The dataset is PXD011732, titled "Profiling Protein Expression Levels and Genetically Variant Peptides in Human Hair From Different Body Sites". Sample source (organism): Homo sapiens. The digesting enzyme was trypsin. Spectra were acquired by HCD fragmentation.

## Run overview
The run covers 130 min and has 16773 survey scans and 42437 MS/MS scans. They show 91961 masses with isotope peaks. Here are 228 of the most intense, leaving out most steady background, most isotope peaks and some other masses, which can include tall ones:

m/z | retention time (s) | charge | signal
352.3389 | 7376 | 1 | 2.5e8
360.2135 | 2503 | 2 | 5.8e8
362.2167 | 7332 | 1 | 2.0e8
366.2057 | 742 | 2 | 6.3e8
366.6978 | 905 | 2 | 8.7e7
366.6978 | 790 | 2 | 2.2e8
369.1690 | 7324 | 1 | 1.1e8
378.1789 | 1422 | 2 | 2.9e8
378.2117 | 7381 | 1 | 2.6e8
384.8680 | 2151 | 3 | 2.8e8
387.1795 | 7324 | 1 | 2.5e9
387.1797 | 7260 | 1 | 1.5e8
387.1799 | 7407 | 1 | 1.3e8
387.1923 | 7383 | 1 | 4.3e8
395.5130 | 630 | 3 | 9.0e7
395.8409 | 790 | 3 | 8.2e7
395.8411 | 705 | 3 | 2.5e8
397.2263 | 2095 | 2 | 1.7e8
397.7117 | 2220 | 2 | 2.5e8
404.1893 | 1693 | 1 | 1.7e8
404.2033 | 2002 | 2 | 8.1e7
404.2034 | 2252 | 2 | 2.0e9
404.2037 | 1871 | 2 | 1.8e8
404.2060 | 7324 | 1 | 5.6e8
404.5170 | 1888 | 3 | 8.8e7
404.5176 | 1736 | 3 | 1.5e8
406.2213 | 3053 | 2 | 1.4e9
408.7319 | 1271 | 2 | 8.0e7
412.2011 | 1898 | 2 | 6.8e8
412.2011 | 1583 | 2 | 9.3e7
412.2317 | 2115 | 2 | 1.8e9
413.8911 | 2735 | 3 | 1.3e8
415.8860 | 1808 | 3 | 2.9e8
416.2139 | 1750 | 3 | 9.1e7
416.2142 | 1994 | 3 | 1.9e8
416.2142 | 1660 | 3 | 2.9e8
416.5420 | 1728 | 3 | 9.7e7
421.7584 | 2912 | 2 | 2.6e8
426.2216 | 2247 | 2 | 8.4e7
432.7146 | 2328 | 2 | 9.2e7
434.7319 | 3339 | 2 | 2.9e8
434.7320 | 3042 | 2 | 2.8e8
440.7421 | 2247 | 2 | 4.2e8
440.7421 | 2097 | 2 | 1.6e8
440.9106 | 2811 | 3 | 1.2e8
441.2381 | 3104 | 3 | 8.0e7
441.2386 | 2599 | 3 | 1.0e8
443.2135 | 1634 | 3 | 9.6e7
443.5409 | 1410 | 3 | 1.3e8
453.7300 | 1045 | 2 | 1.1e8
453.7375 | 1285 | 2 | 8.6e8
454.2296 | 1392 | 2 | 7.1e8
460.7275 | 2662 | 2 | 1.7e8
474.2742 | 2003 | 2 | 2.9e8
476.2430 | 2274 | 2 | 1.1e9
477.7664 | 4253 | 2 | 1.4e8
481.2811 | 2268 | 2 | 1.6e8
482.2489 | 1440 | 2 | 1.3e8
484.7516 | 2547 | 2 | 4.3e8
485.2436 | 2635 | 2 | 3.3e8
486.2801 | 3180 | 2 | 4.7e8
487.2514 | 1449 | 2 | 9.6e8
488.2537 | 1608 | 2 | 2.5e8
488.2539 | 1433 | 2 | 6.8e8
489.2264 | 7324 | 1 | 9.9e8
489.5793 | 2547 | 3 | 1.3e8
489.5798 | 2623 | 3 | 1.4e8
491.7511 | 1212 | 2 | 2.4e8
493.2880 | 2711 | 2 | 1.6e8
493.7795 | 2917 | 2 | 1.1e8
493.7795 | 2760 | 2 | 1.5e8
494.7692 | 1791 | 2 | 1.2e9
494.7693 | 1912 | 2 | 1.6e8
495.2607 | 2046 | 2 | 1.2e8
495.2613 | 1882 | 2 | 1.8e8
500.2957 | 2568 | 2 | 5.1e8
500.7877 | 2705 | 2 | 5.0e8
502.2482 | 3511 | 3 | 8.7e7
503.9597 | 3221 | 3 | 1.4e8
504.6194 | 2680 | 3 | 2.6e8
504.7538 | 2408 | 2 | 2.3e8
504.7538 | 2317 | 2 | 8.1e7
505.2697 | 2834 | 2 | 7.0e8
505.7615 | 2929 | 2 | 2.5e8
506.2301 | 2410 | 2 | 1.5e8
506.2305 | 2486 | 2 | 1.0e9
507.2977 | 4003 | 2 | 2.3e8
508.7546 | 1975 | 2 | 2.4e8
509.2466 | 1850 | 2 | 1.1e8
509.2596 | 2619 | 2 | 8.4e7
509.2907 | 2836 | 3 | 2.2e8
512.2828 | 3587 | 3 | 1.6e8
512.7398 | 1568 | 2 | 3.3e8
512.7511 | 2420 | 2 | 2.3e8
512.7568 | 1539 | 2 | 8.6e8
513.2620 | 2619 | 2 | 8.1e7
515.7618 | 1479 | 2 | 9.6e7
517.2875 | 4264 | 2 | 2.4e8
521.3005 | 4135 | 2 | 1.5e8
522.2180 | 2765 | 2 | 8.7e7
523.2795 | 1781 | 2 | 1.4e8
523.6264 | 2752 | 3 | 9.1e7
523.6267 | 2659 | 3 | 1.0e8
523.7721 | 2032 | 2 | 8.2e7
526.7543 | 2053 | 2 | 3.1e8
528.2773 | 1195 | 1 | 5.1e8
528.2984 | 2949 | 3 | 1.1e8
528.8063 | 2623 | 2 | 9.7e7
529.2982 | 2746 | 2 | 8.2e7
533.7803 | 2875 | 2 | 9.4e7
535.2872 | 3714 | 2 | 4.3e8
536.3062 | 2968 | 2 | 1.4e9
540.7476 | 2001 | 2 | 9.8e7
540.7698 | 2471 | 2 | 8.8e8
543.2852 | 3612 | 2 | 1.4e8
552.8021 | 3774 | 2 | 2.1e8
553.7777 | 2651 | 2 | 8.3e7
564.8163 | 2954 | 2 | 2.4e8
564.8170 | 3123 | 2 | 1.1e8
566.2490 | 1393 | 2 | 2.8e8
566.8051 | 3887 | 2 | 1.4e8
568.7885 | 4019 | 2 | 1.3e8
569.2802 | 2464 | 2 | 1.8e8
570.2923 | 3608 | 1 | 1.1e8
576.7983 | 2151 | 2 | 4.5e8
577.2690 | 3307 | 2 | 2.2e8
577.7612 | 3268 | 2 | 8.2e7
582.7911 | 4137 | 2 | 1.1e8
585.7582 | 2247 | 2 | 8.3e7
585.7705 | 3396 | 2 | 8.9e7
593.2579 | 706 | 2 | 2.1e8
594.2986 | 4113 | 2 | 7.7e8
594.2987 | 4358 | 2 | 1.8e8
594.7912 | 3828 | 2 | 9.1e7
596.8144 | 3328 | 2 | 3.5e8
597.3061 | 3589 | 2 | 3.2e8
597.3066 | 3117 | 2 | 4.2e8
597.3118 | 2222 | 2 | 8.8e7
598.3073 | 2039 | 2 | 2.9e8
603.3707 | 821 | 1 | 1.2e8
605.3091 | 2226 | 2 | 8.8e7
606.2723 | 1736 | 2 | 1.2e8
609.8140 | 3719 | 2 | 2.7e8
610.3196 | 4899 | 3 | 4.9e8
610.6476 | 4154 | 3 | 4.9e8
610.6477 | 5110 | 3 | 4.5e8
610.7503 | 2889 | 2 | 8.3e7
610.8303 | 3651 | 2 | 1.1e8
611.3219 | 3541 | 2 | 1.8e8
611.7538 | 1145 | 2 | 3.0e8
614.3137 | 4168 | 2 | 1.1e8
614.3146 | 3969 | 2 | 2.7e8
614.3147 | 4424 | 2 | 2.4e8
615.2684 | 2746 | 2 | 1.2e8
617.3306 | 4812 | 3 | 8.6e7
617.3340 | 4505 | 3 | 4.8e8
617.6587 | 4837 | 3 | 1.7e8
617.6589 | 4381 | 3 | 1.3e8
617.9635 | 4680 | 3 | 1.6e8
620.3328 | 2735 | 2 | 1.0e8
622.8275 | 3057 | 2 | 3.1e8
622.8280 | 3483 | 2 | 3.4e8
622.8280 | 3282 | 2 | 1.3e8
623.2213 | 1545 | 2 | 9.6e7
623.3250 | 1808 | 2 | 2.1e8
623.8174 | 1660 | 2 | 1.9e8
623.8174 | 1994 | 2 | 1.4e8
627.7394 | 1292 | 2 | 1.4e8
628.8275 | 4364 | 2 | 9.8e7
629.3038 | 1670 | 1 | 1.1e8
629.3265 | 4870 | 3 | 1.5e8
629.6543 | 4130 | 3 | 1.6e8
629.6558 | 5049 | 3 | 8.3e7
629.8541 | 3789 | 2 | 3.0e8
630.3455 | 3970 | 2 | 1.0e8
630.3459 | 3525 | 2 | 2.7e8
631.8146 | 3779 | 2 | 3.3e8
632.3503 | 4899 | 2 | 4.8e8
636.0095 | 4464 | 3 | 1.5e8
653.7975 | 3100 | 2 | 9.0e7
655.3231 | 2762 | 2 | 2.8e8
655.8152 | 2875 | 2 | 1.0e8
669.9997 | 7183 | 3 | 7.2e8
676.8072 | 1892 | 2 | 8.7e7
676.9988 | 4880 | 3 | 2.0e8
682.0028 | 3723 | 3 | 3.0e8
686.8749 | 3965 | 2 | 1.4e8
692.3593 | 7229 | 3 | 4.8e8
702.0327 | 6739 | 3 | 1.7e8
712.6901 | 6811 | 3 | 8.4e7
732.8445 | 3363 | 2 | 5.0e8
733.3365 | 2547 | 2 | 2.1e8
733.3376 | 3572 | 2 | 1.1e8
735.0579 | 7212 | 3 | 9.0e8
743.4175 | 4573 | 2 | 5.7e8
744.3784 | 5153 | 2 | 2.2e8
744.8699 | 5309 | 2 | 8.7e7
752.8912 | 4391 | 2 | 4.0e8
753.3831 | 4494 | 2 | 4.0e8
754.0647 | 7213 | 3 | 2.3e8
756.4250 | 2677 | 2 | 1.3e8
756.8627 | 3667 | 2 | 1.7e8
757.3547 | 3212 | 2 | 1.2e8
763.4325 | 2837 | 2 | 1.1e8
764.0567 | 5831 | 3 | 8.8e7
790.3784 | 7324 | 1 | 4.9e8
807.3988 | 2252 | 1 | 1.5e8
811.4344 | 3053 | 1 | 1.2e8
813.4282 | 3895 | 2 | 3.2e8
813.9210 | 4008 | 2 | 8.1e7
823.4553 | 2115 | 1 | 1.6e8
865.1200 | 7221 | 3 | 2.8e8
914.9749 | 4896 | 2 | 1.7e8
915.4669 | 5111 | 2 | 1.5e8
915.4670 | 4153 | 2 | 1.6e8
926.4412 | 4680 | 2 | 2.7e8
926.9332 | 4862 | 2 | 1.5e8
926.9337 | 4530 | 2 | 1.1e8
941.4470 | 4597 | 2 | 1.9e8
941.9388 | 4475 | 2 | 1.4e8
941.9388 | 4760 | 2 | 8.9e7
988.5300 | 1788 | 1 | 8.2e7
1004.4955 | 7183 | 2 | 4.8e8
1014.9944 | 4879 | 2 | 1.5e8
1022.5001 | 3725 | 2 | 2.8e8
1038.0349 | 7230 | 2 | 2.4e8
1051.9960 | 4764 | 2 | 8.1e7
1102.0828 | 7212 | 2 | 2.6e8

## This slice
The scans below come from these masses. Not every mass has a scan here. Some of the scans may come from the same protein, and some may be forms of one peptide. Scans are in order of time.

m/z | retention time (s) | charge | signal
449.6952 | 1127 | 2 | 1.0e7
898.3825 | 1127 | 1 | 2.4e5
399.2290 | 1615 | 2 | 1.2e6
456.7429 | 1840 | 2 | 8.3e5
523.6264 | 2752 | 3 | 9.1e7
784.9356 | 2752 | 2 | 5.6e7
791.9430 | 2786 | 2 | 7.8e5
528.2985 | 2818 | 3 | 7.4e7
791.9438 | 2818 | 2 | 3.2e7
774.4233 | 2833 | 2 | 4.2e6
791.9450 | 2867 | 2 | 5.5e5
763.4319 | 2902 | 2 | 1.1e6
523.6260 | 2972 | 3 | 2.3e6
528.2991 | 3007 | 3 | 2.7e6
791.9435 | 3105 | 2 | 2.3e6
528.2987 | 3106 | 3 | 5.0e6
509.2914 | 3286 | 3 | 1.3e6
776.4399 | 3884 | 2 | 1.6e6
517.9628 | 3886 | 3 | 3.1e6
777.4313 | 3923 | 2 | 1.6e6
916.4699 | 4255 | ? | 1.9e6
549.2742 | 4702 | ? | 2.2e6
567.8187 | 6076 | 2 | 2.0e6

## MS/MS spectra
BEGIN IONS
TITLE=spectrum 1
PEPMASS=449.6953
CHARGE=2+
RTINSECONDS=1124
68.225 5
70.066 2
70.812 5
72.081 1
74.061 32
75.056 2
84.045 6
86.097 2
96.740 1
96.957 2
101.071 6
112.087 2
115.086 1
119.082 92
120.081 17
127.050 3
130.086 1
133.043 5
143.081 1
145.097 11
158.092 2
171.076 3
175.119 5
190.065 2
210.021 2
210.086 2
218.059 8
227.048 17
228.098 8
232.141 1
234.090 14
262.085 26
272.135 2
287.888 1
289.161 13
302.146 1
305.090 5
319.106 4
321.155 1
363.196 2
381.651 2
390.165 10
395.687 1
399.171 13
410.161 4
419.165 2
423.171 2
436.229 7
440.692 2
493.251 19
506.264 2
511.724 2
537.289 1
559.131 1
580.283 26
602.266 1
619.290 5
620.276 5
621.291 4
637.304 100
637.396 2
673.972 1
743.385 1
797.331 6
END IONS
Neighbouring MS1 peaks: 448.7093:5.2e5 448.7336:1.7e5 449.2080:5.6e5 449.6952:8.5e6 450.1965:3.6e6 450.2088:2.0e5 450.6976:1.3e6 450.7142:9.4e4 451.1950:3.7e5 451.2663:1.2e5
Labelled peaks: 637.304 = y7 | 74.061 = a1 | 262.085 = b2 | 580.283 = y6 | 493.251 = y5 | 120.081 = Imm-F | 234.090 = a2 | 289.161 = y3 | 399.171 = y8^2 | 390.165 = y8-H2O^2 | 218.059 = internal C[+57.0215]G | 436.229 = y4 | 797.331 = y8 | 175.119 = y1 | 133.043 = Imm-C(cam) | 620.276 = y7-NH3 | 619.290 = y7-H2O | 305.090 = internal C[+57.0215]GS | 319.106 = b3 | 440.692 = precursor-H2O^2 | 190.065 = internal C[+57.0215]G-CO | 272.135 = y3-NH3 | 112.087 = Imm-R-NH3 | 158.092 = y1-NH3 | 232.141 = y2
Suggested sequence: TC[+57.0215]GSGFGGR (99%)
Protein: Keratin, type II cuticular Hb1 (KRT81, Q14533) (or a close relative)

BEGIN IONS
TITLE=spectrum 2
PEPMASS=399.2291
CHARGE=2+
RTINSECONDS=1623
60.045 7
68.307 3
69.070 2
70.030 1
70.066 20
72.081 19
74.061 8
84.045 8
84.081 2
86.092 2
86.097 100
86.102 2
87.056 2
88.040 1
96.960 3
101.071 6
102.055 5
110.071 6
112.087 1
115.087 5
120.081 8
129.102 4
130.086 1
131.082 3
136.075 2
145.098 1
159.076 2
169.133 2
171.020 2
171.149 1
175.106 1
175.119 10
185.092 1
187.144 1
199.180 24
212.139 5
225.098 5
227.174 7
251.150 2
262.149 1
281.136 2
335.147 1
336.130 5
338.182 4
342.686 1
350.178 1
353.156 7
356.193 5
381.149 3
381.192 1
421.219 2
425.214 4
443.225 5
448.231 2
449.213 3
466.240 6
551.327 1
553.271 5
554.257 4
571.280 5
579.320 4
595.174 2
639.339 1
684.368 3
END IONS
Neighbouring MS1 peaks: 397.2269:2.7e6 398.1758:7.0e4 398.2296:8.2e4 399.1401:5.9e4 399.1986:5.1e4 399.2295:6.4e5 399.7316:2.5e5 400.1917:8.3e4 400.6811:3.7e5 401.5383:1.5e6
Labelled peaks: 86.097 = Imm-L/I | 199.180 = a2 | 84.045 = Imm-Q-NH3 | 353.156 = internal QSH | 60.045 = Imm-S | 227.174 = b2 | 466.240 = internal LQSH | 101.071 = Imm-Q | 110.071 = Imm-H | 356.193 = y3 | 443.225 = y4 | 571.280 = y5 | 553.271 = y5-H2O | 225.098 = internal SH | 338.182 = y3-H2O | 579.320 = b5 | 554.257 = y5-NH3 | 425.214 = y4-H2O | 684.368 = y6 | 251.150 = internal HI | 335.147 = internal QSH-H2O | 551.327 = a5 | 88.040 = y1-H2O | 342.686 = y6^2
Suggested sequence: ILQSHIS (50%) or LLQSHIS (50%)
The sequence fits with Ile and with Leu.
Protein: Keratin, type II cuticular Hb1 (KRT81, Q14533) (or a close relative)

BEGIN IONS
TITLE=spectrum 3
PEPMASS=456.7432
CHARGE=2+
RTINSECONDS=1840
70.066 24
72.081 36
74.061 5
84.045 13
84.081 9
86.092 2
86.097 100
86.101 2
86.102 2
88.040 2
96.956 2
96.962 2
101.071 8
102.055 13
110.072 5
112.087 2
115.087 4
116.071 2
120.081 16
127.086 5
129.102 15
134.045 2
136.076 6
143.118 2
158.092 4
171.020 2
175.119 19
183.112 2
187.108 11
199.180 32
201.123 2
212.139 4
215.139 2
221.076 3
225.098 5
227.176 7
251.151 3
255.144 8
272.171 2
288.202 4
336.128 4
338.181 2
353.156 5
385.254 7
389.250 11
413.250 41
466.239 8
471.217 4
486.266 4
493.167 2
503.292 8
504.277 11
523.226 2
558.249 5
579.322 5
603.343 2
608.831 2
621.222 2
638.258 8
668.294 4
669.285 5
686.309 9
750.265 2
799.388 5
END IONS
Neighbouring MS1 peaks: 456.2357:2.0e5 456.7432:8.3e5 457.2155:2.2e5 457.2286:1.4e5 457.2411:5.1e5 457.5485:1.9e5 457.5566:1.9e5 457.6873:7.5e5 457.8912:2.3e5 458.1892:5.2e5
Labelled peaks: 86.097 = Imm-L/I | 199.180 = a2 | 84.045 = Imm-Q-NH3 | 686.309 = y6 | 101.071 = Imm-Q | 466.239 = internal LQSH | 227.176 = b2 | 353.156 = internal QSH | 579.322 = b5 | 669.285 = y6-NH3 | 799.388 = y7 | 558.249 = y5 | 110.072 = Imm-H | 668.294 = y6-H2O | 471.217 = y4 | 221.076 = y2 | 88.040 = Imm-D | 338.181 = internal SHI | 134.045 = y1
Suggested sequence: ILQSHISD (95%)
Protein: Keratin, type II cuticular Hb1 (KRT81, Q14533) (or a close relative)

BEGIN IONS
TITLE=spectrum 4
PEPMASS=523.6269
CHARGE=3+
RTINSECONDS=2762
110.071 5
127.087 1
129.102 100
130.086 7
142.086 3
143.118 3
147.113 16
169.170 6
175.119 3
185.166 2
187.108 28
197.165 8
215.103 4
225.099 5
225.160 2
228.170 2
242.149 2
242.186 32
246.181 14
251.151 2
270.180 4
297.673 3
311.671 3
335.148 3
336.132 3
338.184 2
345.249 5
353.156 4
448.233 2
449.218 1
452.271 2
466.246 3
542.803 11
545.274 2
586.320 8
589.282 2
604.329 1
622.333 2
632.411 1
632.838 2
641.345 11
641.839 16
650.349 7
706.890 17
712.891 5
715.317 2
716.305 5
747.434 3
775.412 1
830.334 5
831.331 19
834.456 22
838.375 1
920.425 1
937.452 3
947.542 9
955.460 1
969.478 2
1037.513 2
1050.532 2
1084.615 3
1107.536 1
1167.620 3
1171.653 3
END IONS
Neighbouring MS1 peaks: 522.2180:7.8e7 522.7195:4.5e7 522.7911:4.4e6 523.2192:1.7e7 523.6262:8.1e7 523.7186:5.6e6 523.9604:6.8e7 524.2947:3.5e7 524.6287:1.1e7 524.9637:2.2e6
Labelled peaks: 129.102 = a1 | 242.186 = a2 | 187.108 = internal SV | 834.456 = y8 | 706.890 = y13^2 | 641.839 = y12-NH3^2 | 147.113 = y1 | 246.181 = y2 | 641.345 = y12-H2O^2 | 542.803 = y10^2 | 947.542 = y9 | 586.320 = y11^2 | 650.349 = y12^2 | 130.086 = y1-NH3 | 345.249 = y3 | 110.071 = Imm-H | 225.099 = internal SH | 353.156 = internal QSH | 270.180 = b2 | 311.671 = b5^2 | 335.148 = internal QSH-H2O | 228.170 = y2-H2O | 242.149 = internal LQ | 251.151 = internal HI | 338.184 = internal SHI | 622.333 = b5 | 1107.536 = b10-H2O
Suggested sequence: [+43.0058]-ILQSHISDTSVVVK (85%) or none of these (15%)
Protein: Keratin, type II cuticular Hb1 (KRT81, Q14533) (or a close relative)

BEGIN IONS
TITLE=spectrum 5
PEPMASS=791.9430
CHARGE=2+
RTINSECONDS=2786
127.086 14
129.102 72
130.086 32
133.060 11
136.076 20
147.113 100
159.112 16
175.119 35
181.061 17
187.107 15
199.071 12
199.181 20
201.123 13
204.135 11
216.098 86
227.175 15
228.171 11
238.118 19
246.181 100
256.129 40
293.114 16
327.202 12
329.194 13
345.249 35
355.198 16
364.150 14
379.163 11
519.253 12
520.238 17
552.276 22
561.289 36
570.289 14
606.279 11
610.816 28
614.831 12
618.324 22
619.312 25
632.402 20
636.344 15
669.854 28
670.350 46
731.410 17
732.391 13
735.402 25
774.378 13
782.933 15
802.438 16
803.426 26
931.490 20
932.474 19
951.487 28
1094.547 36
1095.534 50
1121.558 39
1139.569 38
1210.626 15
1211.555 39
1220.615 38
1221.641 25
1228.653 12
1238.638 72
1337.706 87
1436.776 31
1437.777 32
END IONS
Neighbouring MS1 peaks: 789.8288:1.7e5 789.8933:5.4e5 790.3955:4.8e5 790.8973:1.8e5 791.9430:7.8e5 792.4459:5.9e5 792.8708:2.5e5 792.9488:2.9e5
Relative to scan 4, this peptide measures about 14.01 Da heavier. Shared peaks include scan 4's y1, y2 and y3. Moved by the same mass: scan 4's b5 to 636.344.
Labelled peaks: 147.113 = y1 | 246.181 = y2 | 1337.706 = b12 | 216.098 = internal QS | 1238.638 = b11 | 129.102 = y1-H2O | 670.350 = y12-NH3^2 | 1121.558 = b10-H2O | 1139.569 = b10 | 345.249 = y3 | 130.086 = y1-NH3 | 1437.777 = b13+i | 1436.776 = b13 | 669.854 = y12-H2O^2 | 610.816 = b11-H2O^2 | 951.487 = b8 | 735.402 = y13^2 | 632.402 = y6 | 199.181 = a2 | 159.112 = internal SV-CO | 187.107 = internal SV | 227.175 = b2 | 636.344 = b5 | 782.933 = precursor-H2O^2 | 570.289 = b10^2 | 201.123 = internal IS | 1228.653 = y11 | 614.831 = y11^2 | 228.171 = y2-H2O
Suggested sequence: ILQSH[+57.0215]ISDTSVVVK (75%) or none of these (25%)
Protein: Keratin, type II cuticular Hb1 (KRT81, Q14533) (or a close relative), if the peptide is right

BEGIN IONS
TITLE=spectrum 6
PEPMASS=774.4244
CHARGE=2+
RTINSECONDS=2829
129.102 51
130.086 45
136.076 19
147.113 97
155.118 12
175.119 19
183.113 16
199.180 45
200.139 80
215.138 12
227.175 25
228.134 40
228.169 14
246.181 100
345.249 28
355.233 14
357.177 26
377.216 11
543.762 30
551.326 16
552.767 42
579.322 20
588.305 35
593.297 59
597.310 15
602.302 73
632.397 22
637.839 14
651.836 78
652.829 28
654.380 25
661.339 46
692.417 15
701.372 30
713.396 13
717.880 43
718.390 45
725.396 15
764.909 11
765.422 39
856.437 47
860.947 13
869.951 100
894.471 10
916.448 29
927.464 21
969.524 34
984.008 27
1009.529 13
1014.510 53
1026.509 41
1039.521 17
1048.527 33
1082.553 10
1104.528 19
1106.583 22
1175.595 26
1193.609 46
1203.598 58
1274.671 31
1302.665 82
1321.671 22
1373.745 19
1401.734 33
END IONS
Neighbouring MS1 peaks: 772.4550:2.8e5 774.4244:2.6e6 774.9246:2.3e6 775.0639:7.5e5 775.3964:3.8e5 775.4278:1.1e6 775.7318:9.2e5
Relative to scan 4, this peptide measures about 21.02 Da lighter. Shared peaks include scan 4's y1, y2 and y3.
Labelled peaks: 246.181 = y2 | 147.113 = y1 | 1302.665 = b12 | 651.836 = b12^2 | 602.302 = b11^2 | 593.297 = b11-H2O^2 | 1203.598 = b11 | 129.102 = y1-H2O | 856.437 = y8 | 1193.609 = y11 | 661.339 = y12^2 | 199.180 = a2 | 130.086 = y1-NH3 | 717.880 = y13^2 | 552.767 = b10^2 | 765.422 = precursor-H2O^2 | 588.305 = y11-H2O^2 | 969.524 = y9 | 1401.734 = b13 | 1274.671 = a12 | 543.762 = b10-H2O^2 | 701.372 = b13^2 | 916.448 = b8 | 652.829 = y12-NH3^2 | 345.249 = y3 | 1175.595 = y11-H2O | 227.175 = b2 | 1106.583 = y10 | 1321.671 = y12 | 632.397 = y6 | 579.322 = b5 | 1373.745 = a13 | 1104.528 = b10 | 551.326 = a5 | 597.310 = y11^2 | 355.233 = b3 | 228.169 = y2-H2O
Suggested sequence: ILQSHISDTSVVVK + a sodium ion in place of a proton (+21.982 Da) (site open) (90%)
Protein: Keratin, type II cuticular Hb1 (KRT81, Q14533) (or a close relative)

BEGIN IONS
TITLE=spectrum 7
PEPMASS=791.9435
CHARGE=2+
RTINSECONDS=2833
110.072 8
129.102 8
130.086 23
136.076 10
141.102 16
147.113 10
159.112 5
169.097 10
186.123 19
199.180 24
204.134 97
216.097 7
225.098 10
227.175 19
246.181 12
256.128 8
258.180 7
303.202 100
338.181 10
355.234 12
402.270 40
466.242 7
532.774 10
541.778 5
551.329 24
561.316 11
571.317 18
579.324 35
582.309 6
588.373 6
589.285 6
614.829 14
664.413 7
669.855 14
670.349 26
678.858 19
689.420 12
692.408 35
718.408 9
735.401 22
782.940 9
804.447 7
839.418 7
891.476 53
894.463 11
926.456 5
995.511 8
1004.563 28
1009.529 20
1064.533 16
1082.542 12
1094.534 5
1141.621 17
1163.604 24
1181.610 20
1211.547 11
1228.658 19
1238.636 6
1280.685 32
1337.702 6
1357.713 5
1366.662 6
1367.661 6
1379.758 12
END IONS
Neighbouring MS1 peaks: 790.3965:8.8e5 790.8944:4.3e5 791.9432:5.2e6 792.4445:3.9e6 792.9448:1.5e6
Labelled peaks: no ion series assigned
Suggested sequence: unassigned

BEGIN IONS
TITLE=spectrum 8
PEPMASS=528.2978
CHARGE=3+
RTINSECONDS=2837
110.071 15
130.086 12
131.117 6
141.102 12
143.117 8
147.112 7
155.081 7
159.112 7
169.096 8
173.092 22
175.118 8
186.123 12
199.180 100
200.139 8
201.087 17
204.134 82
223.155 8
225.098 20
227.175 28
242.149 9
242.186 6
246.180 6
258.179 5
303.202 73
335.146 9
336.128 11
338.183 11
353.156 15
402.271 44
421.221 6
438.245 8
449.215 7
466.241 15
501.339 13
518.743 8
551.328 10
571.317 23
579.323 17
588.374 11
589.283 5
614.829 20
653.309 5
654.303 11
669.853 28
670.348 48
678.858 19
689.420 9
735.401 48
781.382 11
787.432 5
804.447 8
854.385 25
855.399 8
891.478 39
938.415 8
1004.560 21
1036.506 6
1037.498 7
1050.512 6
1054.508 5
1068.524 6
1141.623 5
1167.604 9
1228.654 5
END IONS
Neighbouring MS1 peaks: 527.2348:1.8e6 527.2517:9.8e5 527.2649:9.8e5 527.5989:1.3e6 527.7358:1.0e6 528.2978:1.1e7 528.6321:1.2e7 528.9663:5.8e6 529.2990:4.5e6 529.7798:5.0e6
Labelled peaks: no ion series assigned
Suggested sequence: no confident match

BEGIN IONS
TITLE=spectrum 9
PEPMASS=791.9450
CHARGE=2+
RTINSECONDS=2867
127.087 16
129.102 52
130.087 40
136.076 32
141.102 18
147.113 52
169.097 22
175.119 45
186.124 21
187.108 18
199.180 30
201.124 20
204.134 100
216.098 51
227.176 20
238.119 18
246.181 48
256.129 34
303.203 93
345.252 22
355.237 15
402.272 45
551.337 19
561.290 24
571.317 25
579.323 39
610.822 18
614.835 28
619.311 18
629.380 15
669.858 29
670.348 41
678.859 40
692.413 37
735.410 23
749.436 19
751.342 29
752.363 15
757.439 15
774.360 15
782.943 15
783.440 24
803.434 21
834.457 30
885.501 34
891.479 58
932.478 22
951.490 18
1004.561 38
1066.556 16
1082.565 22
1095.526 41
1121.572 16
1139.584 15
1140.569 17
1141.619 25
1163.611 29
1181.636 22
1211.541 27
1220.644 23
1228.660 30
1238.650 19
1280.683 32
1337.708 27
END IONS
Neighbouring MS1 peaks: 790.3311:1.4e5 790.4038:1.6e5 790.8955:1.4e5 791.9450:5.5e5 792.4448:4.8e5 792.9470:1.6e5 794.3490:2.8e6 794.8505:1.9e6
Against scan 4, this peptide measures about 14.02 Da heavier. Recurring here: scan 4's y1, y2 and y3.
Labelled peaks: 891.479 = y8 | 147.113 = y1 | 129.102 = y1-H2O | 216.098 = internal QS | 246.181 = y2 | 670.348 = y12-NH3^2 | 130.087 = y1-NH3 | 678.859 = y12^2 | 579.323 = b5 | 1004.561 = y9 | 692.413 = b6 | 199.180 = a2 | 1228.660 = y11 | 669.858 = y12-H2O^2 | 614.835 = y11^2 | 1337.708 = b12 | 571.317 = y10^2 | 1141.619 = y10 | 561.290 = b10-H2O^2 | 783.440 = precursor-NH3^2 | 1220.644 = b11-H2O | 735.410 = y13^2 | 345.252 = y3 | 169.097 = internal SV-H2O | 201.124 = internal IS | 227.176 = b2 | 1238.650 = b11 | 610.822 = b11-H2O^2 | 951.490 = b8 | 187.108 = internal SV | 1121.572 = b10-H2O | 355.237 = b3 | 782.943 = precursor-H2O^2 | 1139.584 = b10
Suggested sequence: ILQSHISD[+57.0215]TSVVVK (70%) or none of these (30%)
Protein: Keratin, type II cuticular Hb1 (KRT81, Q14533) (or a close relative), if the peptide is right

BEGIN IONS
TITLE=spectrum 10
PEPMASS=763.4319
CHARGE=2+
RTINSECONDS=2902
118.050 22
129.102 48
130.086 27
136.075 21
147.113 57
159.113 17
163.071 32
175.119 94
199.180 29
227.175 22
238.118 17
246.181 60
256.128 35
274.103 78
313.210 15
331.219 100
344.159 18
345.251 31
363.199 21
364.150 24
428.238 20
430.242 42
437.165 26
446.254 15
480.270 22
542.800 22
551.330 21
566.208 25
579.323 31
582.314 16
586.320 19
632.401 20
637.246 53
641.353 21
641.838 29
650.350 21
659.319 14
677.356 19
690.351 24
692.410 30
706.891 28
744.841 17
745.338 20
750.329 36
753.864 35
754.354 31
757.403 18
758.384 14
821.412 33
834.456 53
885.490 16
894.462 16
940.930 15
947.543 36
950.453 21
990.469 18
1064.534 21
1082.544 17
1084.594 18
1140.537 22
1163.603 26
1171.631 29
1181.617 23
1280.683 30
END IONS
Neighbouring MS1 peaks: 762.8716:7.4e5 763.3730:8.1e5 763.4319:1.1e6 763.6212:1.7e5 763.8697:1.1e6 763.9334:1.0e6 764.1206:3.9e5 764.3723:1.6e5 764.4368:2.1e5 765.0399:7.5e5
Relative to scan 6, the neutral mass is about 21.98 Da lighter. The peaks in common include scan 6's b2, b5, y1, y2, y3 and y6. Shifted by that mass: scan 6's b8 to 894.462, b10 to 1082.544, b11 to 1181.617, b12 to 1280.683, y8 to 834.456.
Labelled peaks: 246.181 = y2 | 147.113 = y1 | 834.456 = y8 | 129.102 = y1-H2O | 947.543 = y9 | 579.323 = b5 | 345.251 = y3 | 1280.683 = b12 | 692.410 = b6 | 641.838 = y12-NH3^2 | 1171.631 = y11 | 199.180 = a2 | 706.891 = y13^2 | 130.086 = y1-NH3 | 1163.603 = b11-H2O | 1181.617 = b11 | 542.800 = y10^2 | 227.175 = b2 | 551.330 = a5 | 650.350 = y12^2 | 1064.534 = b10-H2O | 632.401 = y6 | 586.320 = y11^2 | 1084.594 = y10 | 1082.544 = b10 | 582.314 = b11-H2O^2 | 894.462 = b8
Suggested sequence: ILQSHISDTSVVVK (99%)
Protein: Keratin, type II cuticular Hb1 (KRT81, Q14533) (or a close relative)

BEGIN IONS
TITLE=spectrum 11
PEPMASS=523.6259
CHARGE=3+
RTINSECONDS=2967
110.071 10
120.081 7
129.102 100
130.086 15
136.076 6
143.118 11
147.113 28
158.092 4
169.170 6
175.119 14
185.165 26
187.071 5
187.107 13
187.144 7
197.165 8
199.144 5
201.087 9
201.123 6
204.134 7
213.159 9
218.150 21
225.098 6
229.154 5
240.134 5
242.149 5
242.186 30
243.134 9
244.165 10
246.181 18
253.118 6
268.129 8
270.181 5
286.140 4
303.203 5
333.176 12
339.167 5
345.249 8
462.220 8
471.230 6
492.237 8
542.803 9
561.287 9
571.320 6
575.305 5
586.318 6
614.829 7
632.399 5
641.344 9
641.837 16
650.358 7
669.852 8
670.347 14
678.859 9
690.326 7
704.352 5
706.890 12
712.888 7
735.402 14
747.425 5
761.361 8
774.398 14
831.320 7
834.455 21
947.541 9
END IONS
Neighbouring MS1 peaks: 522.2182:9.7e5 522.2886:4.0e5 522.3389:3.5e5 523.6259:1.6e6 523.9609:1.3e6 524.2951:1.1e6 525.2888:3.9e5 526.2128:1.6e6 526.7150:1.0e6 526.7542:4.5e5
Same precursor as scan 4, but 3 min later. Shared peaks include that scan's y1, y2, y3, y8, y9, y10^2, y11^2 and y13^2.
Labelled peaks: 129.102 = a1 | 242.186 = a2 | 147.113 = y1 | 834.455 = y8 | 246.181 = y2 | 641.837 = y12-NH3^2 | 130.086 = y1-NH3 | 187.107 = internal SV | 706.890 = y13^2 | 110.071 = Imm-H | 542.803 = y10^2 | 947.541 = y9 | 641.344 = y12-H2O^2 | 345.249 = y3 | 225.098 = internal SH | 586.318 = y11^2 | 201.123 = internal IS | 199.144 = internal VV | 270.181 = b2 | 632.399 = y6 | 747.425 = y7 | 242.149 = internal LQ | 229.154 = y2-NH3
Suggested sequence: [+43.0058]-ILQSHISDTSVVVK (85%) or none of these (15%)
Protein: Keratin, type II cuticular Hb1 (KRT81, Q14533) (or a close relative)

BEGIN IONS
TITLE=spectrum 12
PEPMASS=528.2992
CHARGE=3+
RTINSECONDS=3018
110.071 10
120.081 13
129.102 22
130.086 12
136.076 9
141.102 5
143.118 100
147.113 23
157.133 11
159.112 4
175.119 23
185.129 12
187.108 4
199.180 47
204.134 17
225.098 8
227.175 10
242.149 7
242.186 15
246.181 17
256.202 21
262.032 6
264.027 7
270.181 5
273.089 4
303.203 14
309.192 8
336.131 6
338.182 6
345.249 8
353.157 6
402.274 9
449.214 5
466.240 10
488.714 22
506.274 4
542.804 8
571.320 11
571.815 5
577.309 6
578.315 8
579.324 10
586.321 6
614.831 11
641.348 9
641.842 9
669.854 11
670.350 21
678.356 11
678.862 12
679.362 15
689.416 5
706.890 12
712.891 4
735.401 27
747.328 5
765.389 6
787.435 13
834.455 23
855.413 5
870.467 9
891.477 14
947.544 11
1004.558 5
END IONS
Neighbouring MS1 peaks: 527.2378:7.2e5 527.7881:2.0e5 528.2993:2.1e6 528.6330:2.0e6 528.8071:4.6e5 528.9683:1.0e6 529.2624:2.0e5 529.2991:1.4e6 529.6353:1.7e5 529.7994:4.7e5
Labelled peaks: 199.180 = a2 | 735.401 = y13^2 | 147.113 = y1 | 129.102 = y1-H2O | 670.350 = y12-NH3^2 | 246.181 = y2 | 679.362 = y12^2+i | 891.477 = y8 | 130.086 = y1-NH3 | 678.862 = y12^2 | 669.854 = y12-H2O^2 | 614.831 = y11^2 | 466.240 = internal LQSH | 227.175 = b2 | 110.071 = Imm-H | 579.324 = b5 | 345.249 = y3 | 338.182 = internal SHI | 353.157 = internal QSH | 1004.558 = y9
Suggested sequence: ILQSHISD[+57.0215]TSVVVK (25%) or ILQSH[+57.0215]ISDTSVVVK (10%) or none of these (65%)
Same sequence; the site is what is uncertain.
Protein: Keratin, type II cuticular Hb1 (KRT81, Q14533) (or a close relative), if the peptide is right

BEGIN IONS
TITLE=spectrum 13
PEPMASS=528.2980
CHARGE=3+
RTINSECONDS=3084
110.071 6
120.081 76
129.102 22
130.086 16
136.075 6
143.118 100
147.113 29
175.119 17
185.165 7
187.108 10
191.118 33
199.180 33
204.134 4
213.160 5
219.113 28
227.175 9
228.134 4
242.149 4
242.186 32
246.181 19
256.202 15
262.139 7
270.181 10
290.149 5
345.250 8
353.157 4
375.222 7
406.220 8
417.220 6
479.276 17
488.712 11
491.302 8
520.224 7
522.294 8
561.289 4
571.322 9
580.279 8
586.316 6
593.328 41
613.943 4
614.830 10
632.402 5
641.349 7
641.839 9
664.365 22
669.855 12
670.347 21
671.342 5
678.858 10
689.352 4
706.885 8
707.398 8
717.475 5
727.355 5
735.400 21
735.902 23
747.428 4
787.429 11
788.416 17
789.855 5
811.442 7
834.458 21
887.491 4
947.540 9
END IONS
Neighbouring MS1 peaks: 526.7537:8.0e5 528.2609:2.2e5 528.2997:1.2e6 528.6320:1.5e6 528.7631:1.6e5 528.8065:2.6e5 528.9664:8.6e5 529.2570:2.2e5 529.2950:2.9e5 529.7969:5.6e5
Labelled peaks: no ion series assigned
Suggested sequence: unassigned

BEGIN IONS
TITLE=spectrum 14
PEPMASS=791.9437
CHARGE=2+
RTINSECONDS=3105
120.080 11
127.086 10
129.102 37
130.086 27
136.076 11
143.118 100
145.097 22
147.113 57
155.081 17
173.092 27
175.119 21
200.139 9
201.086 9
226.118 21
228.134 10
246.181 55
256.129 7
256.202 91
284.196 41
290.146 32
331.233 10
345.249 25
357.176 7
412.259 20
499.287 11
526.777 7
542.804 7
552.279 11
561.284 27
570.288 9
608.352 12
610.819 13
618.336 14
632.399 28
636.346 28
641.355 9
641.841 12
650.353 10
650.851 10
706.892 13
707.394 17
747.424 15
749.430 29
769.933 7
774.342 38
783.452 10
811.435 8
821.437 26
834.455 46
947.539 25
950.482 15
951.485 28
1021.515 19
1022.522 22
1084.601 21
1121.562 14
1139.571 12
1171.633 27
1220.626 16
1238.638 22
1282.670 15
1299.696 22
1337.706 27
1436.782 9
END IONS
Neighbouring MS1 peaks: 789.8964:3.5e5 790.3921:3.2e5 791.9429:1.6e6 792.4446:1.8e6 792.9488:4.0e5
Relative to scan 10, the neutral mass is about 57.02 Da heavier. Shared peaks include that scan's y6, y8, y9, y10, y10^2, y11, y12^2 and y13^2. Shifted by that mass: that scan's b2 to 284.196, b5 to 636.346, b6 to 749.430, b8 to 951.485, b10 to 1139.571.
Labelled peaks: 143.118 = a1 | 256.202 = a2 | 147.113 = y1 | 246.181 = y2 | 834.455 = y8 | 284.196 = b2 | 129.102 = y1-H2O | 749.430 = b6 | 636.346 = b5 | 632.399 = y6 | 951.485 = b8 | 1171.633 = y11 | 130.086 = y1-NH3 | 561.284 = b10-H2O^2 | 1337.706 = b12 | 947.539 = y9 | 345.249 = y3 | 1299.696 = y12 | 1238.638 = b11 | 1084.601 = y10 | 412.259 = b3 | 707.394 = y13^2+i | 1220.626 = b11-H2O | 1282.670 = y12-NH3 | 747.424 = y7 | 618.336 = b5-H2O | 1121.562 = b10-H2O | 706.892 = y13^2 | 610.819 = b11-H2O^2 | 641.841 = y12-NH3^2 | 1139.571 = b10 | 608.352 = a5 | 499.287 = b4 | 650.851 = y12^2+i | 650.353 = y12^2 | 570.288 = b10^2 | 1436.782 = b13 | 542.804 = y10^2 | 526.777 = b9^2
Suggested sequence: [+57.0215]-ILQSHISDTSVVVK (70%) or none of these (30%)
Protein: Keratin, type II cuticular Hb1 (KRT81, Q14533) (or a close relative), if the peptide is right

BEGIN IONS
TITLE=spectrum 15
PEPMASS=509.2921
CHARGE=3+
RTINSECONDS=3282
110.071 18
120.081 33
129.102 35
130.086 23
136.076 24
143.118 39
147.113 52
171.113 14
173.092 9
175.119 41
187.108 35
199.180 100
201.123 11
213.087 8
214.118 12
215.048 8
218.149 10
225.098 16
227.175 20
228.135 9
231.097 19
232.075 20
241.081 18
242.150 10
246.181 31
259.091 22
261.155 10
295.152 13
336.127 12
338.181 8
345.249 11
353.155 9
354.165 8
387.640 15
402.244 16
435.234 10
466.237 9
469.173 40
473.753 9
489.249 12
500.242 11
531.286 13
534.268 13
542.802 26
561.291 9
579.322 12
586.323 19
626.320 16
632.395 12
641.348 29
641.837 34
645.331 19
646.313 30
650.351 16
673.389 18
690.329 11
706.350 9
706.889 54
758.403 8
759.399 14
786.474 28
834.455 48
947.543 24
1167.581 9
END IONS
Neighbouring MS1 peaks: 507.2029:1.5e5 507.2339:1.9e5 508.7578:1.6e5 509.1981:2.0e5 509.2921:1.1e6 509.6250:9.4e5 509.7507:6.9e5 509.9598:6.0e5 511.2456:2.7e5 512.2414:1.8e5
The same neutral mass as scan 10, in a different charge state, but 6 min later. Shared peaks include that scan's y3, y6, y8, y9, y10^2, y11^2, y12^2 and y13^2.
Labelled peaks: 199.180 = a2 | 706.889 = y13^2 | 147.113 = y1 | 834.455 = y8 | 187.108 = internal SV | 129.102 = y1-H2O | 641.837 = y12-NH3^2 | 246.181 = y2 | 641.348 = y12-H2O^2 | 542.802 = y10^2 | 947.543 = y9 | 130.086 = y1-NH3 | 227.175 = b2 | 586.323 = y11^2 | 110.071 = Imm-H | 650.351 = y12^2 | 225.098 = internal SH | 632.395 = y6 | 579.322 = b5 | 201.123 = internal IS | 345.249 = y3 | 242.150 = internal LQ | 353.155 = internal QSH | 466.237 = internal LQSH | 338.181 = internal SHI
Suggested sequence: ILQSHISDTSVVVK (99%)
Protein: Keratin, type II cuticular Hb1 (KRT81, Q14533) (or a close relative)

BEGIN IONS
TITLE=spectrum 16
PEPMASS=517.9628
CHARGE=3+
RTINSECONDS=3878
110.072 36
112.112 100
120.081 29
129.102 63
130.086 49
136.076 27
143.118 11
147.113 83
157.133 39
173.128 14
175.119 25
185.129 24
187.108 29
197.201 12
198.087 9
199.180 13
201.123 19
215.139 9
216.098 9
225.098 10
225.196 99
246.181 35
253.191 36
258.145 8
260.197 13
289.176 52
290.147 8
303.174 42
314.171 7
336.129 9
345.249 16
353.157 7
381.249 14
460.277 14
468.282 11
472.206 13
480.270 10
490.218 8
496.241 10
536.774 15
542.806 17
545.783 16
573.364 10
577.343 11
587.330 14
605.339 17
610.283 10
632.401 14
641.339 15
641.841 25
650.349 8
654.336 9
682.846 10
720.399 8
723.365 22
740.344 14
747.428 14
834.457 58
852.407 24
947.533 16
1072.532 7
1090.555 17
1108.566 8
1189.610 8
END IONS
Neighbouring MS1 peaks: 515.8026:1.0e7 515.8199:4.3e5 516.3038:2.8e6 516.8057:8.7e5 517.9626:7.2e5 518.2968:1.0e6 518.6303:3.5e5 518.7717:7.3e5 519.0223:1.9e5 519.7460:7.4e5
Relative to scan 15, this peptide measures about 26.01 Da heavier. Shared peaks include that scan's y1, y2, y3, y6, y8, y9, y10^2 and y12^2. Moved by the same mass: that scan's b2 to 253.191, b5 to 605.339.
Labelled peaks: 112.112 = a1 | 225.196 = a2 | 147.113 = y1 | 129.102 = y1-H2O | 834.457 = y8 | 130.086 = y1-NH3 | 303.174 = b5^2 | 110.072 = Imm-H | 253.191 = b2 | 246.181 = y2 | 187.108 = internal SV | 641.841 = y12-NH3^2 | 201.123 = internal IS | 605.339 = b5 | 1090.555 = b10-H2O | 542.806 = y10^2 | 545.783 = b10-H2O^2 | 345.249 = y3 | 947.533 = y9 | 641.339 = y12-H2O^2 | 747.428 = y7 | 632.401 = y6 | 381.249 = b3 | 173.128 = y3^2 | 587.330 = b5-H2O | 468.282 = b4 | 577.343 = a5 | 225.098 = internal SH | 216.098 = internal QS | 198.087 = internal QS-H2O | 1108.566 = b10 | 650.349 = y12^2 | 1189.610 = b11-H2O | 353.157 = internal QSH
Suggested sequence: [+26.0157]-ILQSHISDTSVVVK (85%) or none of these (15%)
Protein: Keratin, type II cuticular Hb1 (KRT81, Q14533) (or a close relative)

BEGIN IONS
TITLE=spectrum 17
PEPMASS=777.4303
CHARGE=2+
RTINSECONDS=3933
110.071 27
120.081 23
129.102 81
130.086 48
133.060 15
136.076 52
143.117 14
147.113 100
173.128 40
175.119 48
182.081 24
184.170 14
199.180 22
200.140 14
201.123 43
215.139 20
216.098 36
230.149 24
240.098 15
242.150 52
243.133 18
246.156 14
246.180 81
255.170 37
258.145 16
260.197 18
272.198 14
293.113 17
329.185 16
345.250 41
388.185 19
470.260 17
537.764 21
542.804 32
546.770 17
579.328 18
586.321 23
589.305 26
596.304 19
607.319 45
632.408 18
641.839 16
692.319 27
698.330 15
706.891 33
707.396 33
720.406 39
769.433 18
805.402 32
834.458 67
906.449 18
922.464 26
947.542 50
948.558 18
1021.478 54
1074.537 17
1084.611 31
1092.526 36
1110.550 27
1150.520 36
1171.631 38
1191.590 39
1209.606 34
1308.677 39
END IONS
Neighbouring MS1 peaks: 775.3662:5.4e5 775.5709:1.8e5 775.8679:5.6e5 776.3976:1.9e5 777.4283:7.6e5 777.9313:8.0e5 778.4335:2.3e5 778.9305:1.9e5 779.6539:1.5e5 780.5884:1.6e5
Compared with scan 15, this peptide measures about 27.99 Da heavier. The peaks in common include that scan's y1, y2, y3, y8, y9, y10^2, y11^2 and y13^2. Shifted by that mass: scan 15's b2 to 255.170, b5 to 607.319.
Labelled peaks: 147.113 = y1 | 246.180 = y2 | 129.102 = y1-H2O | 834.458 = y8 | 242.150 = internal LQ | 947.542 = y9 | 130.086 = y1-NH3 | 607.319 = b5 | 201.123 = internal IS | 345.250 = y3 | 173.128 = internal IS-CO | 1191.590 = b11-H2O | 1308.677 = b12 | 720.406 = b6 | 1171.631 = y11 | 255.170 = b2 | 216.098 = internal QS | 1092.526 = b10-H2O | 1209.606 = b11 | 707.396 = y13^2+i | 706.891 = y13^2 | 542.804 = y10^2 | 1084.611 = y10 | 110.071 = Imm-H | 1110.550 = b10 | 589.305 = b5-H2O | 922.464 = b8 | 586.321 = y11^2 | 596.304 = b11-H2O^2 | 579.328 = a5 | 546.770 = b10-H2O^2 | 470.260 = b4 | 329.185 = internal LQS | 641.839 = y12-NH3^2
Suggested sequence: [+27.9949]-ILQSHISDTSVVVK (85%) or none of these (15%)
Protein: Keratin, type II cuticular Hb1 (KRT81, Q14533) (or a close relative)

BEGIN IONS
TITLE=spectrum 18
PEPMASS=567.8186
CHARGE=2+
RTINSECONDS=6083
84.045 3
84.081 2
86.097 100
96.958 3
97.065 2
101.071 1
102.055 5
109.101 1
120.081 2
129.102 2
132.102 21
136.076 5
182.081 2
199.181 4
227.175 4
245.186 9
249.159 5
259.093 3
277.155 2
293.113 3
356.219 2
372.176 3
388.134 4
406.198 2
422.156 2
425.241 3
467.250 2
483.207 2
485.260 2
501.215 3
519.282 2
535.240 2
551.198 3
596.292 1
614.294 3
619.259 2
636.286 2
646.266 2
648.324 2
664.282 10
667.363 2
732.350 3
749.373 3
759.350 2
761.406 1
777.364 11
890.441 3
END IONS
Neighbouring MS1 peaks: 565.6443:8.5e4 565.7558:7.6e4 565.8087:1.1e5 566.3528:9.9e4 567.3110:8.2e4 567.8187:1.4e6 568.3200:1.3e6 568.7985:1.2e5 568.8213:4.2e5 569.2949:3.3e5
Labelled peaks: 86.097 = Imm-L/I | 132.102 = y1 | 777.364 = b6 | 664.282 = b5 | 245.186 = y2 | 136.076 = Imm-Y | 102.055 = Imm-E | 249.159 = a2 | 227.175 = y2-H2O | 388.134 = internal EEE | 551.198 = internal YEEE | 293.113 = internal YE | 749.373 = a6 | 84.045 = Imm-E-H2O | 372.176 = internal EEI | 259.093 = internal EE | 406.198 = b3 | 535.240 = b4 | 422.156 = internal YEE | 277.155 = b2 | 356.219 = internal EIL | 485.260 = internal EEIL | 759.350 = b6-H2O | 646.266 = b5-H2O | 636.286 = a5
Suggested sequence: LYEEEILIL (99%)
Protein: Keratin, type II cuticular Hb1 (KRT81, Q14533) (or a close relative)

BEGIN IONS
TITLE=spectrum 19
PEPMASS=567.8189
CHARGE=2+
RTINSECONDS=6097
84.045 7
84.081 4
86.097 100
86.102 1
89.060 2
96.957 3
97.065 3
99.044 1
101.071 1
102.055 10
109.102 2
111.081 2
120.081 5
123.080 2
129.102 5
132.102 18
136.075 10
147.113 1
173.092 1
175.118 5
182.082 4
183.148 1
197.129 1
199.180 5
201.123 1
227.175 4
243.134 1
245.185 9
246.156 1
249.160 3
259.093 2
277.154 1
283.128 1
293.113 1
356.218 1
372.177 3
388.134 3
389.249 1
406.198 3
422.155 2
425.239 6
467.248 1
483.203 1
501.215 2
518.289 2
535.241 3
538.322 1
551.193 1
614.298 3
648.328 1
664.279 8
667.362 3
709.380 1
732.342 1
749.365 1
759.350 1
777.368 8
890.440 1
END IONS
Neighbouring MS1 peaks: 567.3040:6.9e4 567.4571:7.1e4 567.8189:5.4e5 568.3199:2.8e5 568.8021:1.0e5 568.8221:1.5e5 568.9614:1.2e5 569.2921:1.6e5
The same precursor as scan 18 and at about the same time. Shared peaks include scan 18's b2, b3, b4, b5, b6, y1 and y2.
Labelled peaks: 86.097 = Imm-L/I | 132.102 = y1 | 102.055 = Imm-E | 136.075 = Imm-Y | 245.185 = y2 | 777.368 = b6 | 664.279 = b5 | 84.045 = Imm-E-H2O | 227.175 = y2-H2O | 249.160 = a2 | 388.134 = internal EEE | 372.177 = internal EEI | 406.198 = b3 | 535.241 = b4 | 259.093 = internal EE | 422.155 = internal YEE | 501.215 = internal EEEI | 749.365 = a6 | 243.134 = internal EI | 890.440 = b7 | 551.193 = internal YEEE | 293.113 = internal YE | 759.350 = b6-H2O | 356.218 = internal EIL | 277.154 = b2
Suggested sequence: LYEEEILIL (99%)
Protein: Keratin, type II cuticular Hb1 (KRT81, Q14533) (or a close relative)

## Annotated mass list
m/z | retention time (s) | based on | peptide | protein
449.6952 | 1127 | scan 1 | TC[+57.0215]GSGFGGR | KRT81 (or a close relative)
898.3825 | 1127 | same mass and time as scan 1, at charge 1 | TC[+57.0215]GSGFGGR | KRT81 (or a close relative)
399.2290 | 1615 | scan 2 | ILQSHIS (I or L uncertain) | KRT81 (or a close relative)
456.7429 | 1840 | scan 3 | ILQSHISD | KRT81 (or a close relative)
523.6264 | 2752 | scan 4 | [+43.0058]-ILQSHISDTSVVVK | KRT81 (or a close relative)
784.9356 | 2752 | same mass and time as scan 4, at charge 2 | [+43.0058]-ILQSHISDTSVVVK | KRT81 (or a close relative)
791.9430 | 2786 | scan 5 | ILQSH[+57.0215]ISDTSVVVK (uncertain) | KRT81 (or a close relative), if the peptide is right
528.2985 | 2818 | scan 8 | unknown | -
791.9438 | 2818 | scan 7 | unknown | -
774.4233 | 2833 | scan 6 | ILQSHISDTSVVVK plus a sodium ion in place of a proton (+21.982 Da), site not determined | KRT81 (or a close relative)
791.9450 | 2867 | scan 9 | ILQSHISD[+57.0215]TSVVVK (uncertain) | KRT81 (or a close relative), if the peptide is right
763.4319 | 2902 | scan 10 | ILQSHISDTSVVVK | KRT81 (or a close relative)
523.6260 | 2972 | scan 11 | [+43.0058]-ILQSHISDTSVVVK | KRT81 (or a close relative)
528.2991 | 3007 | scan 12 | ILQSHISD[+57.0215]TSVVVK (only a guess) | KRT81 (or a close relative), if the peptide is right
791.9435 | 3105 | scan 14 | [+57.0215]-ILQSHISDTSVVVK (uncertain) | KRT81 (or a close relative), if the peptide is right
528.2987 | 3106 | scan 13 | unknown | -
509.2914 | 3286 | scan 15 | ILQSHISDTSVVVK | KRT81 (or a close relative)
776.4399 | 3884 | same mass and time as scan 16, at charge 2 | [+26.0157]-ILQSHISDTSVVVK | KRT81 (or a close relative)
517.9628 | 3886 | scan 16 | [+26.0157]-ILQSHISDTSVVVK | KRT81 (or a close relative)
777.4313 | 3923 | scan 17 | [+27.9949]-ILQSHISDTSVVVK | KRT81 (or a close relative)
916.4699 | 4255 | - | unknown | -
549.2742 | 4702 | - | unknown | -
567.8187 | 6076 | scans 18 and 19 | LYEEEILIL | KRT81 (or a close relative)

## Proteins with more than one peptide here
- Scans 1, 2, 3, 4, 6, 10, 11, 15, 16, 17, 18 and 19: 5 peptides of Keratin, type II cuticular Hb1 (KRT81, Q14533). These scans cover residues 2-10 and 242-262 of its 505 residues. 3 of the peptides could also come from a close relative. Scans 5, 9, 12 and 14 may belong here too.